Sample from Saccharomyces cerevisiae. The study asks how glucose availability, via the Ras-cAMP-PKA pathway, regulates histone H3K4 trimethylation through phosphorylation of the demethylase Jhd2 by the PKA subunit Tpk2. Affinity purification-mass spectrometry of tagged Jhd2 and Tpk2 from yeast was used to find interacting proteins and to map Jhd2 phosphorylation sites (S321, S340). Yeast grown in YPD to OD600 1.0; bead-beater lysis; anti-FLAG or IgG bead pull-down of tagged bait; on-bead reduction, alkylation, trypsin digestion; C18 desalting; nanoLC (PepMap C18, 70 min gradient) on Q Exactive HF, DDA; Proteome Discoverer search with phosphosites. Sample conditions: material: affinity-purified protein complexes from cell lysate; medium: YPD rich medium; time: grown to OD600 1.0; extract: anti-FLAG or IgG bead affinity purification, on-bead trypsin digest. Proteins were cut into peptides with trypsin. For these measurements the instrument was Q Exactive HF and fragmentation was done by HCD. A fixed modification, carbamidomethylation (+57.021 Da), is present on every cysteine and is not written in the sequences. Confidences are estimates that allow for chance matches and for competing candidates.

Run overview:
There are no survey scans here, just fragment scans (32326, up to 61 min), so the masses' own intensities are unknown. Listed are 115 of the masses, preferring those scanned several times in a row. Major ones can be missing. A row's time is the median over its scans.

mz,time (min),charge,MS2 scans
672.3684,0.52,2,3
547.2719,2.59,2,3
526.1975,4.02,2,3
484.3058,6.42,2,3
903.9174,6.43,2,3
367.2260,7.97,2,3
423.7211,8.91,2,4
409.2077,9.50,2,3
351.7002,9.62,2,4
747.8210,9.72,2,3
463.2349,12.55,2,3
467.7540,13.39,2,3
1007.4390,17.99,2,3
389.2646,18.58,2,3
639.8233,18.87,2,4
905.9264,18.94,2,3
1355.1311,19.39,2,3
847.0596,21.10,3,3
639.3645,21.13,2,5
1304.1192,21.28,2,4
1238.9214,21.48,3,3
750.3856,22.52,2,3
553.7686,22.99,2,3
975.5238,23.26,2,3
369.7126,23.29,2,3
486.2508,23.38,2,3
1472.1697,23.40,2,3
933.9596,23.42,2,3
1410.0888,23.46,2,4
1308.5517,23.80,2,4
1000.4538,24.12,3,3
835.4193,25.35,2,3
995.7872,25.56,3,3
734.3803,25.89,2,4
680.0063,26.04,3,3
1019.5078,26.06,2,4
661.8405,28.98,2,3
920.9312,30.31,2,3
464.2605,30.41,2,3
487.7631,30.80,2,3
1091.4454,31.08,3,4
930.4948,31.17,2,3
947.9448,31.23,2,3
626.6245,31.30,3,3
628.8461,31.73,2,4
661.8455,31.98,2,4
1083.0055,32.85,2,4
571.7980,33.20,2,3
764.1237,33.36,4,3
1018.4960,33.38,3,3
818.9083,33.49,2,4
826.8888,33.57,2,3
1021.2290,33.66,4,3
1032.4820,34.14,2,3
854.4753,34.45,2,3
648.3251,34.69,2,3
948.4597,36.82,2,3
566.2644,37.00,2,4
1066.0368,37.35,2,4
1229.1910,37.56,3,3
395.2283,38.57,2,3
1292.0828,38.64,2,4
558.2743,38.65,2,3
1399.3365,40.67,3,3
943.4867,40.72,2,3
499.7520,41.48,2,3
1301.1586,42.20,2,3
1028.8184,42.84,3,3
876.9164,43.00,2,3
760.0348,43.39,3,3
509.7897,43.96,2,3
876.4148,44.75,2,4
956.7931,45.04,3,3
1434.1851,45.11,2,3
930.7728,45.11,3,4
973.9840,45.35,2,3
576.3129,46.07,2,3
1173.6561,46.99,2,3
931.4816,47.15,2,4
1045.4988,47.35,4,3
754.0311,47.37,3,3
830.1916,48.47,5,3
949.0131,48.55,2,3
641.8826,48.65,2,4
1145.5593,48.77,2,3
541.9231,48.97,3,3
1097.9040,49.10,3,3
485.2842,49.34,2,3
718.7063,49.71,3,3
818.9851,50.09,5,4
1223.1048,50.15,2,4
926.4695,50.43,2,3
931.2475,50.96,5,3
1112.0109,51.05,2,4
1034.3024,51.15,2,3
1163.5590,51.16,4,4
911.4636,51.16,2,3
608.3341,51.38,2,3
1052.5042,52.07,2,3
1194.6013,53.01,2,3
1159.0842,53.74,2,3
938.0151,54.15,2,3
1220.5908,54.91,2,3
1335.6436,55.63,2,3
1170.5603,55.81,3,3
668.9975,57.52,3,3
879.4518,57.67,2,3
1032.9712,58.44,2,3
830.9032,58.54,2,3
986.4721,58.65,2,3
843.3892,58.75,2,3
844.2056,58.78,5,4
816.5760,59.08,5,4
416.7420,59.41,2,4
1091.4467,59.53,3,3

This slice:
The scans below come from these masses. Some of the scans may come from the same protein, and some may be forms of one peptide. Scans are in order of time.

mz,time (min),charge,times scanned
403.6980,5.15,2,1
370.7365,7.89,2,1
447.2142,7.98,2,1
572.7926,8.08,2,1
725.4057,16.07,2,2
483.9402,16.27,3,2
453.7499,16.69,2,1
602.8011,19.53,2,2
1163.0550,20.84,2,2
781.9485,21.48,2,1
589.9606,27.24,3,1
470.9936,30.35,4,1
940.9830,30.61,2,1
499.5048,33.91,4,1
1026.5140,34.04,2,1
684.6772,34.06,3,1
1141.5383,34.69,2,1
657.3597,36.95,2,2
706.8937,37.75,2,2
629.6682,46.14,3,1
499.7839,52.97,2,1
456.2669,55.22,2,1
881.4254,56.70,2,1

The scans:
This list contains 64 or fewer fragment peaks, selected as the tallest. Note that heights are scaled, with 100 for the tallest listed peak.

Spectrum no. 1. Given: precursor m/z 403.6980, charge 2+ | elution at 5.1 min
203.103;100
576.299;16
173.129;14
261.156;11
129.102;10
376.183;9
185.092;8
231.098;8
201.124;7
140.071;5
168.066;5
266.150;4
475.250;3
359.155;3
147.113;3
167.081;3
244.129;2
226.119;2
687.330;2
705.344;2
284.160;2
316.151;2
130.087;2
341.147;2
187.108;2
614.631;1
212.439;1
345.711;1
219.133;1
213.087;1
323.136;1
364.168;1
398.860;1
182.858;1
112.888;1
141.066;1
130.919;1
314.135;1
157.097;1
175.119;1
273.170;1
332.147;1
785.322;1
Rank 1: TETVDNK (very high)
Source protein: Elongation factor 3A (YEF3, P16521) (or a close relative)
Assignments: y1 +K (147.113), y2 +N (261.156), y3 +D (376.183), y4 +V (475.250), y5 +T (576.299), y6 +E (705.344), b2 +TE (231.098), b3 +T (332.147), y1-H2O (129.102), y1-NH3 (130.087), y2-NH3 (244.129), y3-NH3 (359.155), y6-H2O (687.330), b2-H2O (213.087), b3-H2O (314.135), a2 (203.103), internal-TV-CO (173.129), internal-TV (201.124), internal-TVD (316.151)

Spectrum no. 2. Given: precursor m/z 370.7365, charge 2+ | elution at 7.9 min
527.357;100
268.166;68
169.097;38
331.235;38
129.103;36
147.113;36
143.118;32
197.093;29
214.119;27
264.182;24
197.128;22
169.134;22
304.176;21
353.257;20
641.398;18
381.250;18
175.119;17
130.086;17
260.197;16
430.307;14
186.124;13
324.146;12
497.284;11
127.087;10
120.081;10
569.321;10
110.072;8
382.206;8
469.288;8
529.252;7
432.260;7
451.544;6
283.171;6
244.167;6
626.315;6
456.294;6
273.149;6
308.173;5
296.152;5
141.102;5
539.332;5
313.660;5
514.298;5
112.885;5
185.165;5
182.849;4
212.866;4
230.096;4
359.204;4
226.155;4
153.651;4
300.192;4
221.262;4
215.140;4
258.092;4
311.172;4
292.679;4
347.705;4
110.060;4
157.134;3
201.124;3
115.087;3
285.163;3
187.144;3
Rank 1: VNPVAIK (very high)
Source protein: Elongation factor 3A (YEF3, P16521)
Assignments: y1 +K (147.113), y2 +I (260.197), y3 +A (331.235), y4 +V (430.307), y5 +P (527.357), y5^2 (264.182), y6 +N (641.398), b2 +VN (214.119), b3 +P (311.172), y1-H2O (129.103), y1-NH3 (130.086), b2-NH3 (197.093), a2 (186.124), internal-PVA (268.166), internal-PVAI (381.250), internal-NPVA (382.206)

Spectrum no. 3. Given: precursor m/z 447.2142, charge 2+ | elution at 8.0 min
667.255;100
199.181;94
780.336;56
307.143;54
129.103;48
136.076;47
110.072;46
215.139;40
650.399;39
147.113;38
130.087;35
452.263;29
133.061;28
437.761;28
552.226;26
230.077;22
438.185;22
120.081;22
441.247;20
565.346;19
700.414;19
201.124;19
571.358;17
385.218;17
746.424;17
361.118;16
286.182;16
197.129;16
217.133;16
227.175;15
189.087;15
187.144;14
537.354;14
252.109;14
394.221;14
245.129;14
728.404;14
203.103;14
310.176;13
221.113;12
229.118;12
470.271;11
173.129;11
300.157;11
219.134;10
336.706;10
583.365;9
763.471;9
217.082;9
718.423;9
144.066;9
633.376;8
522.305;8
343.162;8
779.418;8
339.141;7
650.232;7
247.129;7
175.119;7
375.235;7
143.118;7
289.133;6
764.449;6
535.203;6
Rank 1: IIDNMCK (very high)
Source protein: Elongation factor 3A (YEF3, P16521) (or a close relative)
Assignments: y1 +K (147.113), y2 +C (307.143), y3 +M (438.185), y4 +N (552.226), y5 +D (667.255), y6 +I (780.336), b2 +II (227.175), y1-H2O (129.103), y1-NH3 (130.087), y2-H2O (289.133), y4-NH3 (535.203), y5-NH3 (650.232), a2 (199.181), internal-IDN (343.162), internal-DNM (361.118)

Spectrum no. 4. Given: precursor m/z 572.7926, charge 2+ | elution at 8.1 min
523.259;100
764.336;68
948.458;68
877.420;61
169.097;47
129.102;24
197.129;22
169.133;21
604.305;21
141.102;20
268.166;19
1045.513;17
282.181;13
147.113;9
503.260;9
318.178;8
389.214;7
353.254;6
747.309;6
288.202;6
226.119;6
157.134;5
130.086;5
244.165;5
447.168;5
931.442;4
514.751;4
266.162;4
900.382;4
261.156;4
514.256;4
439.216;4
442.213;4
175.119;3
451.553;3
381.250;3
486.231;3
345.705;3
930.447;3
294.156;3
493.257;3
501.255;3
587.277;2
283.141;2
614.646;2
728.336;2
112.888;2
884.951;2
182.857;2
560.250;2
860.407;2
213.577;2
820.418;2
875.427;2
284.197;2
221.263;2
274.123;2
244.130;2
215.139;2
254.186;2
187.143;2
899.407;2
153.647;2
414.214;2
Rank 1: VPAICTNAGNK (very high)
Source protein: Elongation factor 3A (YEF3, P16521)
Assignments: y1 +K (147.113), y2 +N (261.156), y3 +G (318.178), y4 +A (389.214), y5 +N (503.260), y6 +T (604.305), y7 +C (764.336), y8 +I (877.420), y8^2 (439.216), y9 +A (948.458), y10 +P (1045.513), y10^2 (523.259), b2 +VP (197.129), b3 +A (268.166), b4 +I (381.250), y1-H2O (129.102), y1-NH3 (130.086), y2-NH3 (244.130), y5-NH3 (486.231), y6-NH3 (587.277), y7-NH3 (747.309), y9-H2O (930.447), y10-H2O^2 (514.256), y10-NH3^2 (514.751), a2 (169.133), a4 (353.254), internal-PA-CO (141.102), internal-PA (169.097), internal-IC (274.123), internal-PAI (282.181), internal-PAIC (442.213), internal-CTNA (447.168)

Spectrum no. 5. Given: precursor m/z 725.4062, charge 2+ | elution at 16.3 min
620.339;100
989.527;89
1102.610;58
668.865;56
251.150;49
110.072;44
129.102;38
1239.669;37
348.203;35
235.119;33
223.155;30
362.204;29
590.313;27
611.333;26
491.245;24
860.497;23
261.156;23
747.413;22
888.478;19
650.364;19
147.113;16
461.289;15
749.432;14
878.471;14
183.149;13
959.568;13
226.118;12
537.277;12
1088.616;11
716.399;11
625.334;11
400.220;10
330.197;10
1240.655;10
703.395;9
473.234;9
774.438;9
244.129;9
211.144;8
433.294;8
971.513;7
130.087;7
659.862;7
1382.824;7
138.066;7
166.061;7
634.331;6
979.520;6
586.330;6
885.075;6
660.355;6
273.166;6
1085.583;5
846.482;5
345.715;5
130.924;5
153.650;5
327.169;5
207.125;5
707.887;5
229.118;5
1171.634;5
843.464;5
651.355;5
Rank 1: LPHLTNAIVETNK (very high)
Source protein: Elongation factor 3A (YEF3, P16521)
Assignments: y1 +K (147.113), y2 +N (261.156), y3 +T (362.204), y4 +E (491.245), y5 +V (590.313), y6 +I (703.395), y7 +A (774.438), y8 +N (888.478), y9 +T (989.527), y10 +L (1102.610), y11 +H (1239.669), y11^2 (620.339), y12^2 +P (668.865), b2 +LP (211.144), b3 +H (348.203), b4 +L (461.289), b7 +TNA (747.413), b8 +I (860.497), b9 +V (959.568), b10 +E (1088.616), y1-H2O (129.102), y1-NH3 (130.087), y2-NH3 (244.129), y4-H2O (473.234), y9-H2O (971.513), y10-NH3 (1085.583), y11-H2O^2 (611.333), y12-H2O^2 (659.862), y12-NH3^2 (660.355), b11-H2O^2 (586.330), a2 (183.149), a4 (433.294), precursor-H2O^2 (716.399), internal-PH-CO (207.125), internal-HL-CO (223.155), internal-VE (229.118), internal-PH (235.119), internal-HL (251.150), internal-LTNA (400.220), internal-PHLTNA (634.331), imm. H (110.072)

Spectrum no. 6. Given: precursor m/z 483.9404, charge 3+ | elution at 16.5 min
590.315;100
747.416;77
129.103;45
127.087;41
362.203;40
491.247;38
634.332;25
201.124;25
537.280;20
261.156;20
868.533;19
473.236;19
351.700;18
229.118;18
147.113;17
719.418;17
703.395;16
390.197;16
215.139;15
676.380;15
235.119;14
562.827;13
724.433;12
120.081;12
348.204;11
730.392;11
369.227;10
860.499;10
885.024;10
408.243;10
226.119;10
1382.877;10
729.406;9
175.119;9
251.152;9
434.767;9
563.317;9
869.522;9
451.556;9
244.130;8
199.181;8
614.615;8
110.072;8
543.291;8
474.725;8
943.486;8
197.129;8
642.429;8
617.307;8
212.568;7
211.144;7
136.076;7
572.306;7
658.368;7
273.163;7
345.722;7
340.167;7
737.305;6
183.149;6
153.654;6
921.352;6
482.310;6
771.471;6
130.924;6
Same neutral mass as scan 5, at another charge and at about the same time. Recurring here: that scan's b7, b8, y1, y2, y3, y4, y5 and y6.
Rank 1: LPHLTNAIVETNK (very high)
Source protein: Elongation factor 3A (YEF3, P16521)
Assignments: y1 +K (147.113), y2 +N (261.156), y3 +T (362.203), y4 +E (491.247), y5 +V (590.315), y6 +I (703.395), b2 +LP (211.144), b3 +H (348.204), b6 +LTN (676.380), b7 +A (747.416), b8 +I (860.499), y1-H2O (129.103), y2-NH3 (244.130), y4-H2O (473.236), y5-H2O (572.306), y10-NH3^2 (543.291), b6-H2O (658.368), b7-H2O (729.406), b7-NH3 (730.392), a2 (183.149), a7 (719.418), internal-LT-H2O (197.129), internal-VE-CO (201.124), internal-LT (215.139), internal-VE (229.118), internal-PH (235.119), internal-HL (251.152), internal-PHLTNA (634.332), imm. H (110.072)

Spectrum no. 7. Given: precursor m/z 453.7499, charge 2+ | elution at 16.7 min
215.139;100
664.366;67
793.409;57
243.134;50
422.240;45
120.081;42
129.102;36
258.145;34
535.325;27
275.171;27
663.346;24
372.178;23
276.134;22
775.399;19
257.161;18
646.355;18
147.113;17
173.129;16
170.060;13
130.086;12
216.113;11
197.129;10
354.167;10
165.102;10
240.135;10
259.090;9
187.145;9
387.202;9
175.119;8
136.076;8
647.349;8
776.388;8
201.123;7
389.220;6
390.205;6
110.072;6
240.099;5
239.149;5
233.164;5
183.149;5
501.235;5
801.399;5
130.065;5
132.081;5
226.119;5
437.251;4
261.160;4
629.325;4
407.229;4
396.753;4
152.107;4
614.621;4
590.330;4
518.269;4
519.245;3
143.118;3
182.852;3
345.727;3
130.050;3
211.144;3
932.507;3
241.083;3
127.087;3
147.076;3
Rank 1: LEELFQK (very high)
Source protein: Elongation factor 3A (YEF3, P16521)
Assignments: y1 +K (147.113), y2 +Q (275.171), y3 +F (422.240), y4 +L (535.325), y5 +E (664.366), y6 +E (793.409), b2 +LE (243.134), b3 +E (372.178), y1-H2O (129.102), y1-NH3 (130.086), y2-H2O (257.161), y2-NH3 (258.145), y5-H2O (646.355), y6-H2O (775.399), y6-NH3 (776.388), b3-H2O (354.167), a2 (215.139), internal-LF-CO (233.164), internal-EE-H2O (241.083), internal-EE (259.090), internal-LF (261.160), internal-FQ (276.134), internal-LFQ (389.220), internal-ELF (390.205), internal-EELF (519.245), imm. F (120.081)

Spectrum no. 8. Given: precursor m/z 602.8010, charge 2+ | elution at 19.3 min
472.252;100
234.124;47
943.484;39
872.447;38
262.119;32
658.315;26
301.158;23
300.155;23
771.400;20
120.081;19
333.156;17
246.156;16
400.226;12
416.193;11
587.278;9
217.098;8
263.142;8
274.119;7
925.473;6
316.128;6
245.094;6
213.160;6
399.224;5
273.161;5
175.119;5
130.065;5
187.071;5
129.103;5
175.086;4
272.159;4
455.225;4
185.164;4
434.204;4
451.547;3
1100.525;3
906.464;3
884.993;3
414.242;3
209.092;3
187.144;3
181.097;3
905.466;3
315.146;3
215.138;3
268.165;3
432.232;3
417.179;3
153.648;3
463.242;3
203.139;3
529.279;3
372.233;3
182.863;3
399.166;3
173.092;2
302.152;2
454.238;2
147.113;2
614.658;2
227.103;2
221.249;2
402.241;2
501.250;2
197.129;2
Rank 1: NFATIADPEAR (very high)
Source protein: Elongation factor 3A (YEF3, P16521) (or a close relative)
Assignments: y1 +R (175.119), y2 +A (246.156), y4 +PE (472.252), y5 +D (587.278), y6 +A (658.315), y7 +I (771.400), y8 +T (872.447), y9 +A (943.484), b2 +NF (262.119), b3 +A (333.156), b4 +T (434.204), y4-H2O (454.238), y4-NH3 (455.225), y9-H2O (925.473), y9-H2O^2 (463.242), b2-NH3 (245.094), b3-H2O (315.146), b3-NH3 (316.128), b4-H2O (416.193), b4-NH3 (417.179), b5-H2O (529.279), a2 (234.124), internal-AT (173.092), internal-AD (187.071), internal-TI-CO (187.144), internal-TI-H2O (197.129), internal-PE-H2O (209.092), internal-TI (215.138), internal-PE (227.103), internal-IAD (300.155), imm. F (120.081)

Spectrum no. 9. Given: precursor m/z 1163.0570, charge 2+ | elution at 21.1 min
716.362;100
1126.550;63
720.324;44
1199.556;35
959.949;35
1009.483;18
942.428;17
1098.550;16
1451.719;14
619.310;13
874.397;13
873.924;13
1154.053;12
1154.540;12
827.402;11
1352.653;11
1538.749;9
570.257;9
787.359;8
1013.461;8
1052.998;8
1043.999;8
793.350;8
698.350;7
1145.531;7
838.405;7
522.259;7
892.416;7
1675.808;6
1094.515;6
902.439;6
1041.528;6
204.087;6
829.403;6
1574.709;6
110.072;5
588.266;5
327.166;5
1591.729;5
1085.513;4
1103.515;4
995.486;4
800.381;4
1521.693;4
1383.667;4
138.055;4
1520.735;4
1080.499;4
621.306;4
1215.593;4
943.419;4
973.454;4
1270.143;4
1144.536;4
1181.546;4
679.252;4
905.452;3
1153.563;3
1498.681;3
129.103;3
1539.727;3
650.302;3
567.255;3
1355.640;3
Rank 1: RVGNVGEDDAIPEVSHAGDVSTT (very high)
Source protein: Elongation factor 3A (YEF3, P16521)
Assignments: y7 (650.302), y8 +H (787.359), y9 +S (874.397), y10 +V (973.454), y12 +PE (1199.556), y14 +AI (1383.667), b8 (827.402), b9 +D (942.428), b10 +A (1013.461), b11 +I (1126.550), b13 +PE (1352.653), b14 +V (1451.719), b15 +S (1538.749), b16 +H (1675.808), b16^2 (838.405), b17^2 +A (873.924), b18^2 +G (902.439), b19^2 +D (959.949), b20^2 +V (1009.483), b21^2 +S (1052.998), b22^2 +T (1103.515), y12-H2O (1181.546), b15-H2O (1520.735), b16-H2O^2 (829.403), b21-H2O^2 (1043.999), b22-H2O^2 (1094.515), a11 (1098.550), precursor-H2O^2 (1154.053), precursor-NH3^2 (1154.540), imm. H (110.072)

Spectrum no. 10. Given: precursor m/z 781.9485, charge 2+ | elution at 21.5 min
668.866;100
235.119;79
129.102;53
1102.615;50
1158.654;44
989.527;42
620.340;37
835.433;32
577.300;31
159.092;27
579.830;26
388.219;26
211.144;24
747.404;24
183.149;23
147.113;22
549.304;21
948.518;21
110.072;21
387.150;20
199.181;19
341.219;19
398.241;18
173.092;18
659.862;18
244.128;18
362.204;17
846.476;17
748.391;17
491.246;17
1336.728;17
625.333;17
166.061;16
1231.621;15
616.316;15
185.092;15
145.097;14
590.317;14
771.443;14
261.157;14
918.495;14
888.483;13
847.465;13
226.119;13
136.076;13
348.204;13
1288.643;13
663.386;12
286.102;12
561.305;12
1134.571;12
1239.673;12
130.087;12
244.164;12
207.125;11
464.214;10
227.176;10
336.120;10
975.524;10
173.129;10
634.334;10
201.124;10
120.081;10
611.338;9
Compared with scan 6, the neutral mass is about 113.08 Da heavier. The peaks in common include scan 6's y1, y2, y3, y4 and y5.
Rank 1: LLPHLTNAIVETNK (very high)
Source protein: Elongation factor 3A (YEF3, P16521)
Assignments: y1 +K (147.113), y2 +N (261.157), y3 +T (362.204), y4 +E (491.246), y5 +V (590.317), y8 +NAI (888.483), y9 +T (989.527), y10 +L (1102.615), y11 +H (1239.673), y11^2 (620.340), y12 +P (1336.728), y12^2 (668.866), b2 +LL (227.176), y1-H2O (129.102), y1-NH3 (130.087), y2-NH3 (244.128), y11-H2O^2 (611.338), y12-H2O^2 (659.862), a2 (199.181), internal-LPH (348.204), internal-NAIV (398.241), internal-PHLTNA (634.334), imm. H (110.072)

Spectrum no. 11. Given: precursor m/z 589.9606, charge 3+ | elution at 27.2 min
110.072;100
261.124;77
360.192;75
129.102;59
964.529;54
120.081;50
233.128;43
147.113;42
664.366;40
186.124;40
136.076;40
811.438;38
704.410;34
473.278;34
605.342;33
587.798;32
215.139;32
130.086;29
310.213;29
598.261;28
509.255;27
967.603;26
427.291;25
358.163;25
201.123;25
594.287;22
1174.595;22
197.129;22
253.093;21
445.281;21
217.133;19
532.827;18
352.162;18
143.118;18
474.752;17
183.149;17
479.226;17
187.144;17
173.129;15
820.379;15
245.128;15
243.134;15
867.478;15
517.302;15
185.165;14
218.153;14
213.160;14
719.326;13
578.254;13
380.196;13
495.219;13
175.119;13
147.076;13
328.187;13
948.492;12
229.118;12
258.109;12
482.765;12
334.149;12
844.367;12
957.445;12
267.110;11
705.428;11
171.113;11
Rank 1: IEHDVPEHFFGELAK (very high)
Source protein: Elongation factor 3A (YEF3, P16521)
Assignments: y1 +K (147.113), y2 +A (218.153), y5 +GEL (517.302), y6 +F (664.366), y7 +F (811.438), y8 +H (948.492), y8^2 (474.752), y10 +PE (1174.595), y10^2 (587.798), y13^3 +HDV (509.255), b2 +IE (243.134), b3 +H (380.196), b4 +D (495.219), b5 +V (594.287), b7 +PE (820.379), b8 +H (957.445), b8^2 (479.226), b12^2 (719.326), y1-H2O (129.102), y1-NH3 (130.086), y2-NH3 (201.123), a2 (215.139), internal-HDV (352.162), imm. H (110.072), imm. F (120.081)

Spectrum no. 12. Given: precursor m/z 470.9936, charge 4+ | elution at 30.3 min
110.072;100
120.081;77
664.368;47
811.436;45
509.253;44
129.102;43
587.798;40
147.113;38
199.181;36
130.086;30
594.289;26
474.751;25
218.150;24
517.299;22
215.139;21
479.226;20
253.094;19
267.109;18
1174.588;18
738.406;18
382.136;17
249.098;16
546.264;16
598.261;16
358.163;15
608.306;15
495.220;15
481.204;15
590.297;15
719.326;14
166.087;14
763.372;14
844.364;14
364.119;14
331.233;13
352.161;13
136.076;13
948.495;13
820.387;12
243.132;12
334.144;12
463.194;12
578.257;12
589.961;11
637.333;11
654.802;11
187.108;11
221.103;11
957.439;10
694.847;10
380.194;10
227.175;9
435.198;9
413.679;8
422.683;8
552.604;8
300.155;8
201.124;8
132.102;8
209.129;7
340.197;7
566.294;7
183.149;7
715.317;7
Against scan 11, the neutral mass is about 113.09 Da heavier. The peaks in common include that scan's y5, y6, y7, y8, y8^2, y10, y10^2 and y13^3. Moved by the same mass: scan 11's b4 to 608.306 (b5 here).
Rank 1: IIEHDVPEHFFGELAK (very high)
Source protein: Elongation factor 3A (YEF3, P16521)
Assignments: y1 +K (147.113), y2 +A (218.150), y3 +L (331.233), y5 +GE (517.299), y6 +F (664.368), y7 +F (811.436), y8 +H (948.495), y8^2 (474.751), y10 +PE (1174.588), y10^2 (587.798), y11^2 +V (637.333), y12^2 +D (694.847), y13^2 +H (763.372), y13^3 (509.253), y15^3 +IE (589.961), b2 +II (227.175), b5 +EHD (608.306), y1-H2O (129.102), y1-NH3 (130.086), y2-NH3 (201.124), b5-H2O (590.297), a2 (199.181), internal-IE-CO (215.139), internal-IE (243.132), internal-EH-H2O (249.098), internal-HD (253.094), internal-EH (267.109), internal-GEL (300.155), internal-HDV (352.161), internal-IEH (380.194), internal-EHD (382.136), internal-EHDV (481.204), internal-IEHD (495.220), internal-PEHFFG (715.317), imm. H (110.072), imm. F (120.081)

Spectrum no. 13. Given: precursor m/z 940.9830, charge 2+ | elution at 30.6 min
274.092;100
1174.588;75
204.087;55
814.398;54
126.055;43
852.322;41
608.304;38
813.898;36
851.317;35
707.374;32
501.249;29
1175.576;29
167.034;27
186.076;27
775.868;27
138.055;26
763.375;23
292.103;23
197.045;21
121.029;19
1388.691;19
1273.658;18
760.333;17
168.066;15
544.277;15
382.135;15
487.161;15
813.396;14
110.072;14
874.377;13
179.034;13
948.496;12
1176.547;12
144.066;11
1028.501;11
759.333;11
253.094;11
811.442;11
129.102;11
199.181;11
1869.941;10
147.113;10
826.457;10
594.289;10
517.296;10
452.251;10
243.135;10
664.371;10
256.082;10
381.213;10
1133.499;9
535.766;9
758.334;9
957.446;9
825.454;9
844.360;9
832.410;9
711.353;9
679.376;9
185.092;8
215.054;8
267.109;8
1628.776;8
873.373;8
The same neutral mass as scan 12, at another charge and at about the same time. Recurring here: scan 12's b5, y1, y5, y6, y7, y8, y10 and y13^2.
Rank 1: IIEHDVPEHFFGELAK (very high)
Source protein: Elongation factor 3A (YEF3, P16521)
Assignments: y1 +K (147.113), y5 (517.296), y6 +F (664.371), y7 +F (811.442), y8 +H (948.496), y10 +PE (1174.588), y11 +V (1273.658), y12 +D (1388.691), y13^2 +H (763.375), b5 (608.304), b6 +V (707.374), b9^2 +PEH (535.766), b12^2 +FFG (711.353), b13^2 +E (775.868), b14^2 +L (832.410), y1-H2O (129.102), a2 (199.181), a6 (679.376), internal-EHD (382.135), imm. H (110.072)

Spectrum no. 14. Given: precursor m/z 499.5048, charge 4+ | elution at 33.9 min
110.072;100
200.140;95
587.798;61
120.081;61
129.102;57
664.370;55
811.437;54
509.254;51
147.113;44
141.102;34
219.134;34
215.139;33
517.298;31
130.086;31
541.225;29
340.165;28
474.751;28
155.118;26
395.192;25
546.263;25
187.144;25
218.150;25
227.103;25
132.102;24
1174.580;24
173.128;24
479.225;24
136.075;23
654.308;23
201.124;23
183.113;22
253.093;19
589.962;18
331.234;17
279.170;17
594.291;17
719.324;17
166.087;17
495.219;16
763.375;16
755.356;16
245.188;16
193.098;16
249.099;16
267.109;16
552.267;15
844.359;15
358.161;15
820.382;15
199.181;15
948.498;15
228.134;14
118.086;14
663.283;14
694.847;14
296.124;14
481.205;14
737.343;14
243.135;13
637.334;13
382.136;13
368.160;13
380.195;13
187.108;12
Against scan 13, this peptide measures about 114.04 Da heavier. Shared peaks include that scan's y1, y5, y6, y7, y8, y10 and y13^2.
Rank 1: NIIEHDVPEHFFGELAK (very high)
Source protein: Elongation factor 3A (YEF3, P16521)
Assignments: y1 +K (147.113), y2 +A (218.150), y3 +L (331.234), y5 +GE (517.298), y6 +F (664.370), y7 +F (811.437), y8 +H (948.498), y8^2 (474.751), y10 +PE (1174.580), y10^2 (587.798), y11^2 +V (637.334), y12^2 +D (694.847), y13^2 +H (763.375), y13^3 (509.254), y14^3 +E (552.267), y15^3 +I (589.962), b2 +NI (228.134), y1-H2O (129.102), y1-NH3 (130.086), y2-NH3 (201.124), a2 (200.140), internal-IE-CO (215.139), internal-PE (227.103), internal-IE (243.135), internal-EH-H2O (249.099), internal-HD (253.093), internal-EH (267.109), internal-IEH (380.195), internal-EHD (382.136), internal-EHDV (481.205), internal-IEHD (495.219), imm. H (110.072), imm. F (120.081)

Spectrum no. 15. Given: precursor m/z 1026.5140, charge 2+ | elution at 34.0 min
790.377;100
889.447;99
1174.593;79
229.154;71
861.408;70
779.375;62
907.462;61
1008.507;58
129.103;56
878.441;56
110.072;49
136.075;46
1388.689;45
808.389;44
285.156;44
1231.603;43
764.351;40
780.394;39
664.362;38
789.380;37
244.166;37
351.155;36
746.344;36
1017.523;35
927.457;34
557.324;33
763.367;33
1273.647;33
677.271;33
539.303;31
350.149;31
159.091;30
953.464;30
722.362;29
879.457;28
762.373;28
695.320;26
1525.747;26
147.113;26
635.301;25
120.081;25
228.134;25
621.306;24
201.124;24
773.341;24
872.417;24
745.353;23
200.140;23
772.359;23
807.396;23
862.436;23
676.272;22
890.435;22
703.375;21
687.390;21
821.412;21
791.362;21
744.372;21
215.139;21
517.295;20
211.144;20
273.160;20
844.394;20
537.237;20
Compared with scan 14, the neutral mass is about 57.02 Da heavier. The peaks in common include scan 14's y1, y5, y6, y10 and y13^2. Shifted by that mass: scan 14's b2 to 285.156 (b3 here).
Rank 1: GNIIEHDVPEHFFGELAK (very high)
Source protein: Elongation factor 3A (YEF3, P16521)
Assignments: y1 +K (147.113), y5 (517.295), y6 +F (664.362), y10 (1174.593), y11 +V (1273.647), y12 +D (1388.689), y13 +H (1525.747), y13^2 (763.367), b3 +GNI (285.156), b7 (779.375), b8 +V (878.441), b11^2 +PEH (621.306), b15^2 (861.408), b17^2 +LA (953.464), y1-H2O (129.103), y2-H2O (200.140), y2-NH3 (201.124), precursor-H2O^2 (1017.523), imm. H (110.072), imm. F (120.081)

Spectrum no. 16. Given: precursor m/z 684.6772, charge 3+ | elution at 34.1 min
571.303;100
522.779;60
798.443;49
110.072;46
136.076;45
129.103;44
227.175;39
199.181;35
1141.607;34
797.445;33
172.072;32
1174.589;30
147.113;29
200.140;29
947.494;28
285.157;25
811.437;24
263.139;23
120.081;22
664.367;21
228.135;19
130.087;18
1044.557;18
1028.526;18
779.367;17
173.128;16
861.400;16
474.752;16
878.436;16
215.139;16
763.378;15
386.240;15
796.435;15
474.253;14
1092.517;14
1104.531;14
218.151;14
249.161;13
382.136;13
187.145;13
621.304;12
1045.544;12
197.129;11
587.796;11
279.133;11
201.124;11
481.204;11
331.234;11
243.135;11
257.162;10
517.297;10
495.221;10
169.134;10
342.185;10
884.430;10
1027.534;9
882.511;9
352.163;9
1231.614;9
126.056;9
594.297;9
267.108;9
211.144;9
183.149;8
The same neutral mass as scan 15, at another charge and at about the same time. Recurring here: scan 15's b8, b11^2, b15^2, y1, y5, y6, y10 and y13^2.
Rank 1: GNIIEHDVPEHFFGELAK (very high)
Source protein: Elongation factor 3A (YEF3, P16521)
Assignments: y1 +K (147.113), y2 +A (218.151), y3 +L (331.234), y5 +GE (517.297), y6 +F (664.367), y7 +F (811.437), y8^2 +H (474.752), y10 +PE (1174.589), y10^2 (587.796), y13^2 +HDV (763.378), y15^2 +IE (884.430), b2 +GN (172.072), b3 +I (285.157), b7 (779.367), b8 +V (878.436), b10 +PE (1104.531), b11^2 +H (621.304), b15^2 (861.400), y1-H2O (129.103), y1-NH3 (130.087), y2-H2O (200.140), y2-NH3 (201.124), a3 (257.162), internal-HDV (352.163), internal-EHD (382.136), internal-EHDV (481.204), internal-IEHD (495.221), imm. H (110.072), imm. F (120.081)

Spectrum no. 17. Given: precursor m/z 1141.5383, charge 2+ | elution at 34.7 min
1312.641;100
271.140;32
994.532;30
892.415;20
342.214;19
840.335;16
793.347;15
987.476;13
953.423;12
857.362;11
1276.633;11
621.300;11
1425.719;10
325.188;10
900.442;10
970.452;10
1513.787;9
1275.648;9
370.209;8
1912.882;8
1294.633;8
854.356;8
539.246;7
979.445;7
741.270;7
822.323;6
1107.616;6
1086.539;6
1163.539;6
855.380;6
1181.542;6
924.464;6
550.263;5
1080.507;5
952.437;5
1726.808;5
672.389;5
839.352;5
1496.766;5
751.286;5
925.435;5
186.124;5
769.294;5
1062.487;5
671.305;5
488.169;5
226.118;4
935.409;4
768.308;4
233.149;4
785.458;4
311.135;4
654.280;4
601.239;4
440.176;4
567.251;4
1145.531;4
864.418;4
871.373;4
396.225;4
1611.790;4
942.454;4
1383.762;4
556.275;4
Rank 1: VGNVGEDDAIPEVSHAGDVSTTL (very high)
Source protein: Elongation factor 3A (YEF3, P16521)
Assignments: y2 +TL (233.149), y9 (900.442), y10 +S (987.476), y11 +V (1086.539), y13 +PE (1312.641), y14 +I (1425.719), y15 +A (1496.766), y16 +D (1611.790), y17 +D (1726.808), y19 +GE (1912.882), b3 +VGN (271.140), b4 +V (370.209), b6 +GE (556.275), b7 +D (671.305), b9 +DA (857.362), b10 +I (970.452), y13-H2O (1294.633), b6-NH3 (539.246), b7-NH3 (654.280), b8-H2O (768.308), b8-NH3 (769.294), b9-H2O (839.352), b9-NH3 (840.335), b10-H2O (952.437), b10-NH3 (953.423), a4 (342.214), a10 (942.454), internal-PEVSH (550.263), internal-PEVSHA (621.300)

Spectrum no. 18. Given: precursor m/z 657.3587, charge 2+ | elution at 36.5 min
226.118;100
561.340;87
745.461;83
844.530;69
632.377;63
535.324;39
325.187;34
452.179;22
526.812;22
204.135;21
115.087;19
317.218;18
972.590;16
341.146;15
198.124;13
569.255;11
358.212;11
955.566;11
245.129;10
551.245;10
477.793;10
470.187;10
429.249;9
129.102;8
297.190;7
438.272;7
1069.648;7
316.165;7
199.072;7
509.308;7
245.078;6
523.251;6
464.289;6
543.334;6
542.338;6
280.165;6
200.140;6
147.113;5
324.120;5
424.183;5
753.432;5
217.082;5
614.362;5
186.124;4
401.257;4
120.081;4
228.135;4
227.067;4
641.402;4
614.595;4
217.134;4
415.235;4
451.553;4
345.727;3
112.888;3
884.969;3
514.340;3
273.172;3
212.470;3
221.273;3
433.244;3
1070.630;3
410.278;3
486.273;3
Rank 1: EDPQVIAPFLGK (very high)
Source protein: Elongation factor 3A (YEF3, P16521)
Assignments: y1 +K (147.113), y2 +G (204.135), y3 +L (317.218), y4 +F (464.289), y5 +P (561.340), y6 +A (632.377), y7 +I (745.461), y8 +V (844.530), y9 +Q (972.590), y10 +P (1069.648), y10^2 (535.324), b2 +ED (245.078), b4 +PQ (470.187), b5 +V (569.255), y1-H2O (129.102), y2-H2O (186.124), y9-NH3 (955.566), y10-NH3^2 (526.812), b2-H2O (227.067), b3-H2O (324.120), b4-H2O (452.179), b5-H2O (551.245), a2 (217.082), internal-PQ-CO (198.124), internal-QV-CO (200.140), internal-PF-CO (217.134), internal-PQ (226.118), internal-QV (228.135), internal-PF (245.129), internal-APF (316.165), internal-PQV (325.187), internal-DPQ (341.146), internal-PFL (358.212), internal-PFLG (415.235), internal-IAPF (429.249), internal-PQVI (438.272), internal-PQVIA (509.308), imm. F (120.081)

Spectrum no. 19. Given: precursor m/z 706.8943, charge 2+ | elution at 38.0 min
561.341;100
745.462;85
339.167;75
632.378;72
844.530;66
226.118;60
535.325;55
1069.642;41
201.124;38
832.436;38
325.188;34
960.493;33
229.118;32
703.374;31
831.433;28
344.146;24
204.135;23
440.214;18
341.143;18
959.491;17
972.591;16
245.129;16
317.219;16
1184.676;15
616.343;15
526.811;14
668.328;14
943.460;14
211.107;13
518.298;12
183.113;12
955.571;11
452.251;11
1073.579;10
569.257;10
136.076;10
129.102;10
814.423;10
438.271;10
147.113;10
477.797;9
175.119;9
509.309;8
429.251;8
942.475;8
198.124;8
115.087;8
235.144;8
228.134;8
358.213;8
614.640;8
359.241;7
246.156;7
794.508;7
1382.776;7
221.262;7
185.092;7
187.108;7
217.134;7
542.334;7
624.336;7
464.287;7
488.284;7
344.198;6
Against scan 18, this peptide measures about 99.07 Da heavier. Recurring here: that scan's y4, y5, y6, y7, y8, y9, y10 and y10^2. Moved by the same mass: that scan's b2 to 344.146 (b3 here), b4 to 569.257 (b5 here), b5 to 668.328 (b6 here).
Rank 1: VEDPQVIAPFLGK (very high)
Source protein: Elongation factor 3A (YEF3, P16521)
Assignments: y1 +K (147.113), y2 +G (204.135), y3 +L (317.219), y4 +F (464.287), y5 +P (561.341), y6 +A (632.378), y7 +I (745.462), y8 +V (844.530), y9 +Q (972.591), y10 +P (1069.642), y10^2 (535.325), y11 +D (1184.676), b2 +VE (229.118), b3 +D (344.146), b5 +PQ (569.257), b6 +V (668.328), y1-H2O (129.102), y2-NH3 (187.108), y9-NH3 (955.571), y10-NH3^2 (526.811), b2-H2O (211.107), a2 (201.124), internal-PQ-CO (198.124), internal-PF-CO (217.134), internal-PQ (226.118), internal-QV (228.134), internal-PF (245.129), internal-PQV (325.188), internal-PFL (358.213), internal-IAPF (429.251), internal-PQVI (438.271), internal-DPQV (440.214), internal-PQVIA (509.309)

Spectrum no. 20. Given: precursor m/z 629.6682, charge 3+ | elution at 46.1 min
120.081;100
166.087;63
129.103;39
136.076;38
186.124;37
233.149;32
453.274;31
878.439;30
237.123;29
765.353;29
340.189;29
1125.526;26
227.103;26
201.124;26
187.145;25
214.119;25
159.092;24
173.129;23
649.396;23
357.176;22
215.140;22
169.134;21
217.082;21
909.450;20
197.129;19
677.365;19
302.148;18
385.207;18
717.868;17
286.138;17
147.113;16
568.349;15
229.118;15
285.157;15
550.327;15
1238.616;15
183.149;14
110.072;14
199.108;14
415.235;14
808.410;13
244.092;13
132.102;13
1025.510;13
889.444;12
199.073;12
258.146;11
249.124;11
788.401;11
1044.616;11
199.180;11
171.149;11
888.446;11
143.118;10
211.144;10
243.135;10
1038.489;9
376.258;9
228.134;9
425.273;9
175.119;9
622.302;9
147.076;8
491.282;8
Rank 1: PELIPVLSETMWDTKK (very high)
Source protein: Elongation factor 3A (YEF3, P16521)
Assignments: y1 +K (147.113), y3 +TK (376.258), y4 +D (491.282), y5 +W (677.365), y6 +M (808.410), y7 +T (909.450), y8 +E (1038.489), y9 +S (1125.526), y10 +L (1238.616), y12^2 +PV (717.868), b2 +PE (227.103), b3 +L (340.189), b4 +I (453.274), b5 +P (550.327), b6 +V (649.396), y1-H2O (129.103), a2 (199.108), imm. W (159.092)

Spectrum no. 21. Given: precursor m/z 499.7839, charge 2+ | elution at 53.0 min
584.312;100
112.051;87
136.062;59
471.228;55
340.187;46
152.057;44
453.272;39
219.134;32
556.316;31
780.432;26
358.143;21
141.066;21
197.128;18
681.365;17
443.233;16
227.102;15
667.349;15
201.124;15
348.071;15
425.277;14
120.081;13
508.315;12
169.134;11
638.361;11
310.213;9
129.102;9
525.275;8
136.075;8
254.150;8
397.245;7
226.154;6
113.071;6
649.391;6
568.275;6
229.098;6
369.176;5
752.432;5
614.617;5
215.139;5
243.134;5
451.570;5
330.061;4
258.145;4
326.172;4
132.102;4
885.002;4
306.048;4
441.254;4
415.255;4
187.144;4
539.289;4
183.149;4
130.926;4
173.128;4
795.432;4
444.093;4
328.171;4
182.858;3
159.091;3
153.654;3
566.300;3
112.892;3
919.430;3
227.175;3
Rank 1: MPELIPVLS (very high)
Source protein: Elongation factor 3A (YEF3, P16521) (or a close relative)
Assignments: y2 +LS (219.134), y4 +PV (415.255), b2 +MP (229.098), b3 +E (358.143), b4 +L (471.228), b5 +I (584.312), b6 +P (681.365), b7 +V (780.432), y2-H2O (201.124), y4-H2O (397.245), b5-H2O (566.300), a4 (443.233), a5 (556.316), a7 (752.432), internal-IPV (310.213), internal-PEL (340.187), internal-PELI (453.272), internal-PELIPV (649.391)

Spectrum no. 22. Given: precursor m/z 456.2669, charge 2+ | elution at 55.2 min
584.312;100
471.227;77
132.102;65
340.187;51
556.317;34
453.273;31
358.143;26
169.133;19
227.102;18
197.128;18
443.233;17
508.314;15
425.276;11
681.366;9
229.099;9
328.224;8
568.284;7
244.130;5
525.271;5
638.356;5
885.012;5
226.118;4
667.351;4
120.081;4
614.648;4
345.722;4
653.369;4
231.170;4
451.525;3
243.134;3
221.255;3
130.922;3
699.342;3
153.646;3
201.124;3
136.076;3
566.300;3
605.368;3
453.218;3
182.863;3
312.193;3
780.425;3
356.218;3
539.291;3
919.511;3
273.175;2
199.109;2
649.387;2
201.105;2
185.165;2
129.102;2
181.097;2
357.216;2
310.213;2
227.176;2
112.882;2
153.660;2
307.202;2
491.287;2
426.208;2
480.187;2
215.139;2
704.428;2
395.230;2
Against scan 21, the neutral mass is about 87.03 Da lighter. The peaks in common include that scan's b2, b3, b4, b5, b6 and b7. Moved by the same mass: scan 21's y2 to 132.102 (y1 here), y4 to 328.224 (y3 here).
Rank 1: MPELIPVL (very high)
Source protein: Elongation factor 3A (YEF3, P16521) (or a close relative)
Assignments: y1 +L (132.102), y2 +V (231.170), y3 +P (328.224), b2 +MP (229.099), b3 +E (358.143), b4 +L (471.227), b5 +I (584.312), b6 +P (681.366), b7 +V (780.425), y3-H2O (310.213), b4-H2O (453.218), b5-H2O (566.300), a2 (201.105), a4 (443.233), a5 (556.317), a6 (653.369), internal-PV-CO (169.133), internal-PV (197.128), internal-PE-CO (199.109), internal-EL-CO (215.139), internal-PE (227.102), internal-LI (227.176), internal-EL (243.134), internal-PEL (340.187), internal-ELI (356.218), internal-PELI (453.273), internal-PELIPV (649.387)

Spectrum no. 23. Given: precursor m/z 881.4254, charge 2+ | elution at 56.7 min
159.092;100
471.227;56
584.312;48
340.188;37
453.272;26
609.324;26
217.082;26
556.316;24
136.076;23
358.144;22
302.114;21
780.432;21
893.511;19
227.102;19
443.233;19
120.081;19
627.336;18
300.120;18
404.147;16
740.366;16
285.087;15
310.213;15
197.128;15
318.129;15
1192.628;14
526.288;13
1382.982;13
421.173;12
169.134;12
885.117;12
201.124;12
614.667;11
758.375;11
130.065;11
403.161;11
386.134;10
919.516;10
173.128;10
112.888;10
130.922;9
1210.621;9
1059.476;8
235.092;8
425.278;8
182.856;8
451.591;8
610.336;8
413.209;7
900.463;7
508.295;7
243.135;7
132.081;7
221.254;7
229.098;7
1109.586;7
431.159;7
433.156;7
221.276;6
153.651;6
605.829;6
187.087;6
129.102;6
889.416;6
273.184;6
Compared with scan 21, the neutral mass is about 763.28 Da heavier. The peaks in common include that scan's b2, b3, b4, b5 and b7.
Rank 1: MPELIPVLSETMWDT (very high)
Source protein: Elongation factor 3A (YEF3, P16521)
Assignments: y2 +DT (235.092), y3 +W (421.173), b2 +MP (229.098), b3 +E (358.144), b4 +L (471.227), b5 +I (584.312), b7 +PV (780.432), b8 +L (893.511), b10 +SE (1109.586), b11 +T (1210.621), y2-H2O (217.082), y3-H2O (403.161), b11-H2O (1192.628), a4 (443.233), a5 (556.316), internal-SET-H2O (300.120), internal-IPV (310.213), internal-SET (318.129), internal-PEL (340.188), internal-MWD (433.156), internal-PELI (453.272), internal-PVLSE (526.288), internal-PVLSET (627.336), imm. W (159.092)

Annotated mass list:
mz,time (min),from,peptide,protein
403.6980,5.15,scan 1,TETVDNK,YEF3 (or a close relative)
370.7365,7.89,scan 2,VNPVAIK,YEF3
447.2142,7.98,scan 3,IIDNMCK,YEF3 (or a close relative)
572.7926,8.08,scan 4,VPAICTNAGNK,YEF3
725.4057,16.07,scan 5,LPHLTNAIVETNK,YEF3
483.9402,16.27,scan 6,LPHLTNAIVETNK,YEF3
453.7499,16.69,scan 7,LEELFQK,YEF3
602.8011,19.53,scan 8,NFATIADPEAR,YEF3 (or a close relative)
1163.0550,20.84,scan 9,RVGNVGEDDAIPEVSHAGDVSTT,YEF3
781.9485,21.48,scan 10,LLPHLTNAIVETNK,YEF3
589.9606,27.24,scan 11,IEHDVPEHFFGELAK,YEF3
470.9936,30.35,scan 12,IIEHDVPEHFFGELAK,YEF3
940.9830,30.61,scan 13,IIEHDVPEHFFGELAK,YEF3
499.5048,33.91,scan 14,NIIEHDVPEHFFGELAK,YEF3
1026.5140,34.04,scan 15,GNIIEHDVPEHFFGELAK,YEF3
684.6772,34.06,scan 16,GNIIEHDVPEHFFGELAK,YEF3
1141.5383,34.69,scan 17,VGNVGEDDAIPEVSHAGDVSTTL,YEF3
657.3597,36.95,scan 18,EDPQVIAPFLGK,YEF3
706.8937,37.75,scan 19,VEDPQVIAPFLGK,YEF3
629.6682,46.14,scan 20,PELIPVLSETMWDTKK,YEF3
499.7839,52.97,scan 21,MPELIPVLS,YEF3 (or a close relative)
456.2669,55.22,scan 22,MPELIPVL,YEF3 (or a close relative)
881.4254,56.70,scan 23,MPELIPVLSETMWDT,YEF3

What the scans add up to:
- Scans 1, 2, 3, 4, 5, 6, 7, 8, 9, 10, 11, 12, 13, 14, 15, 16, 17, 18, 19, 20, 21, 22 and 23: 20 peptides of Elongation factor 3A (YEF3, P16521). These scans cover residues 11-17, 39-56, 92-102, 121-127, 129-142, 168-184, 198-204, 269-275, 277-289, 297-307 and 319-342 of its 1044 residues. 5 of the peptides could also come from a close relative.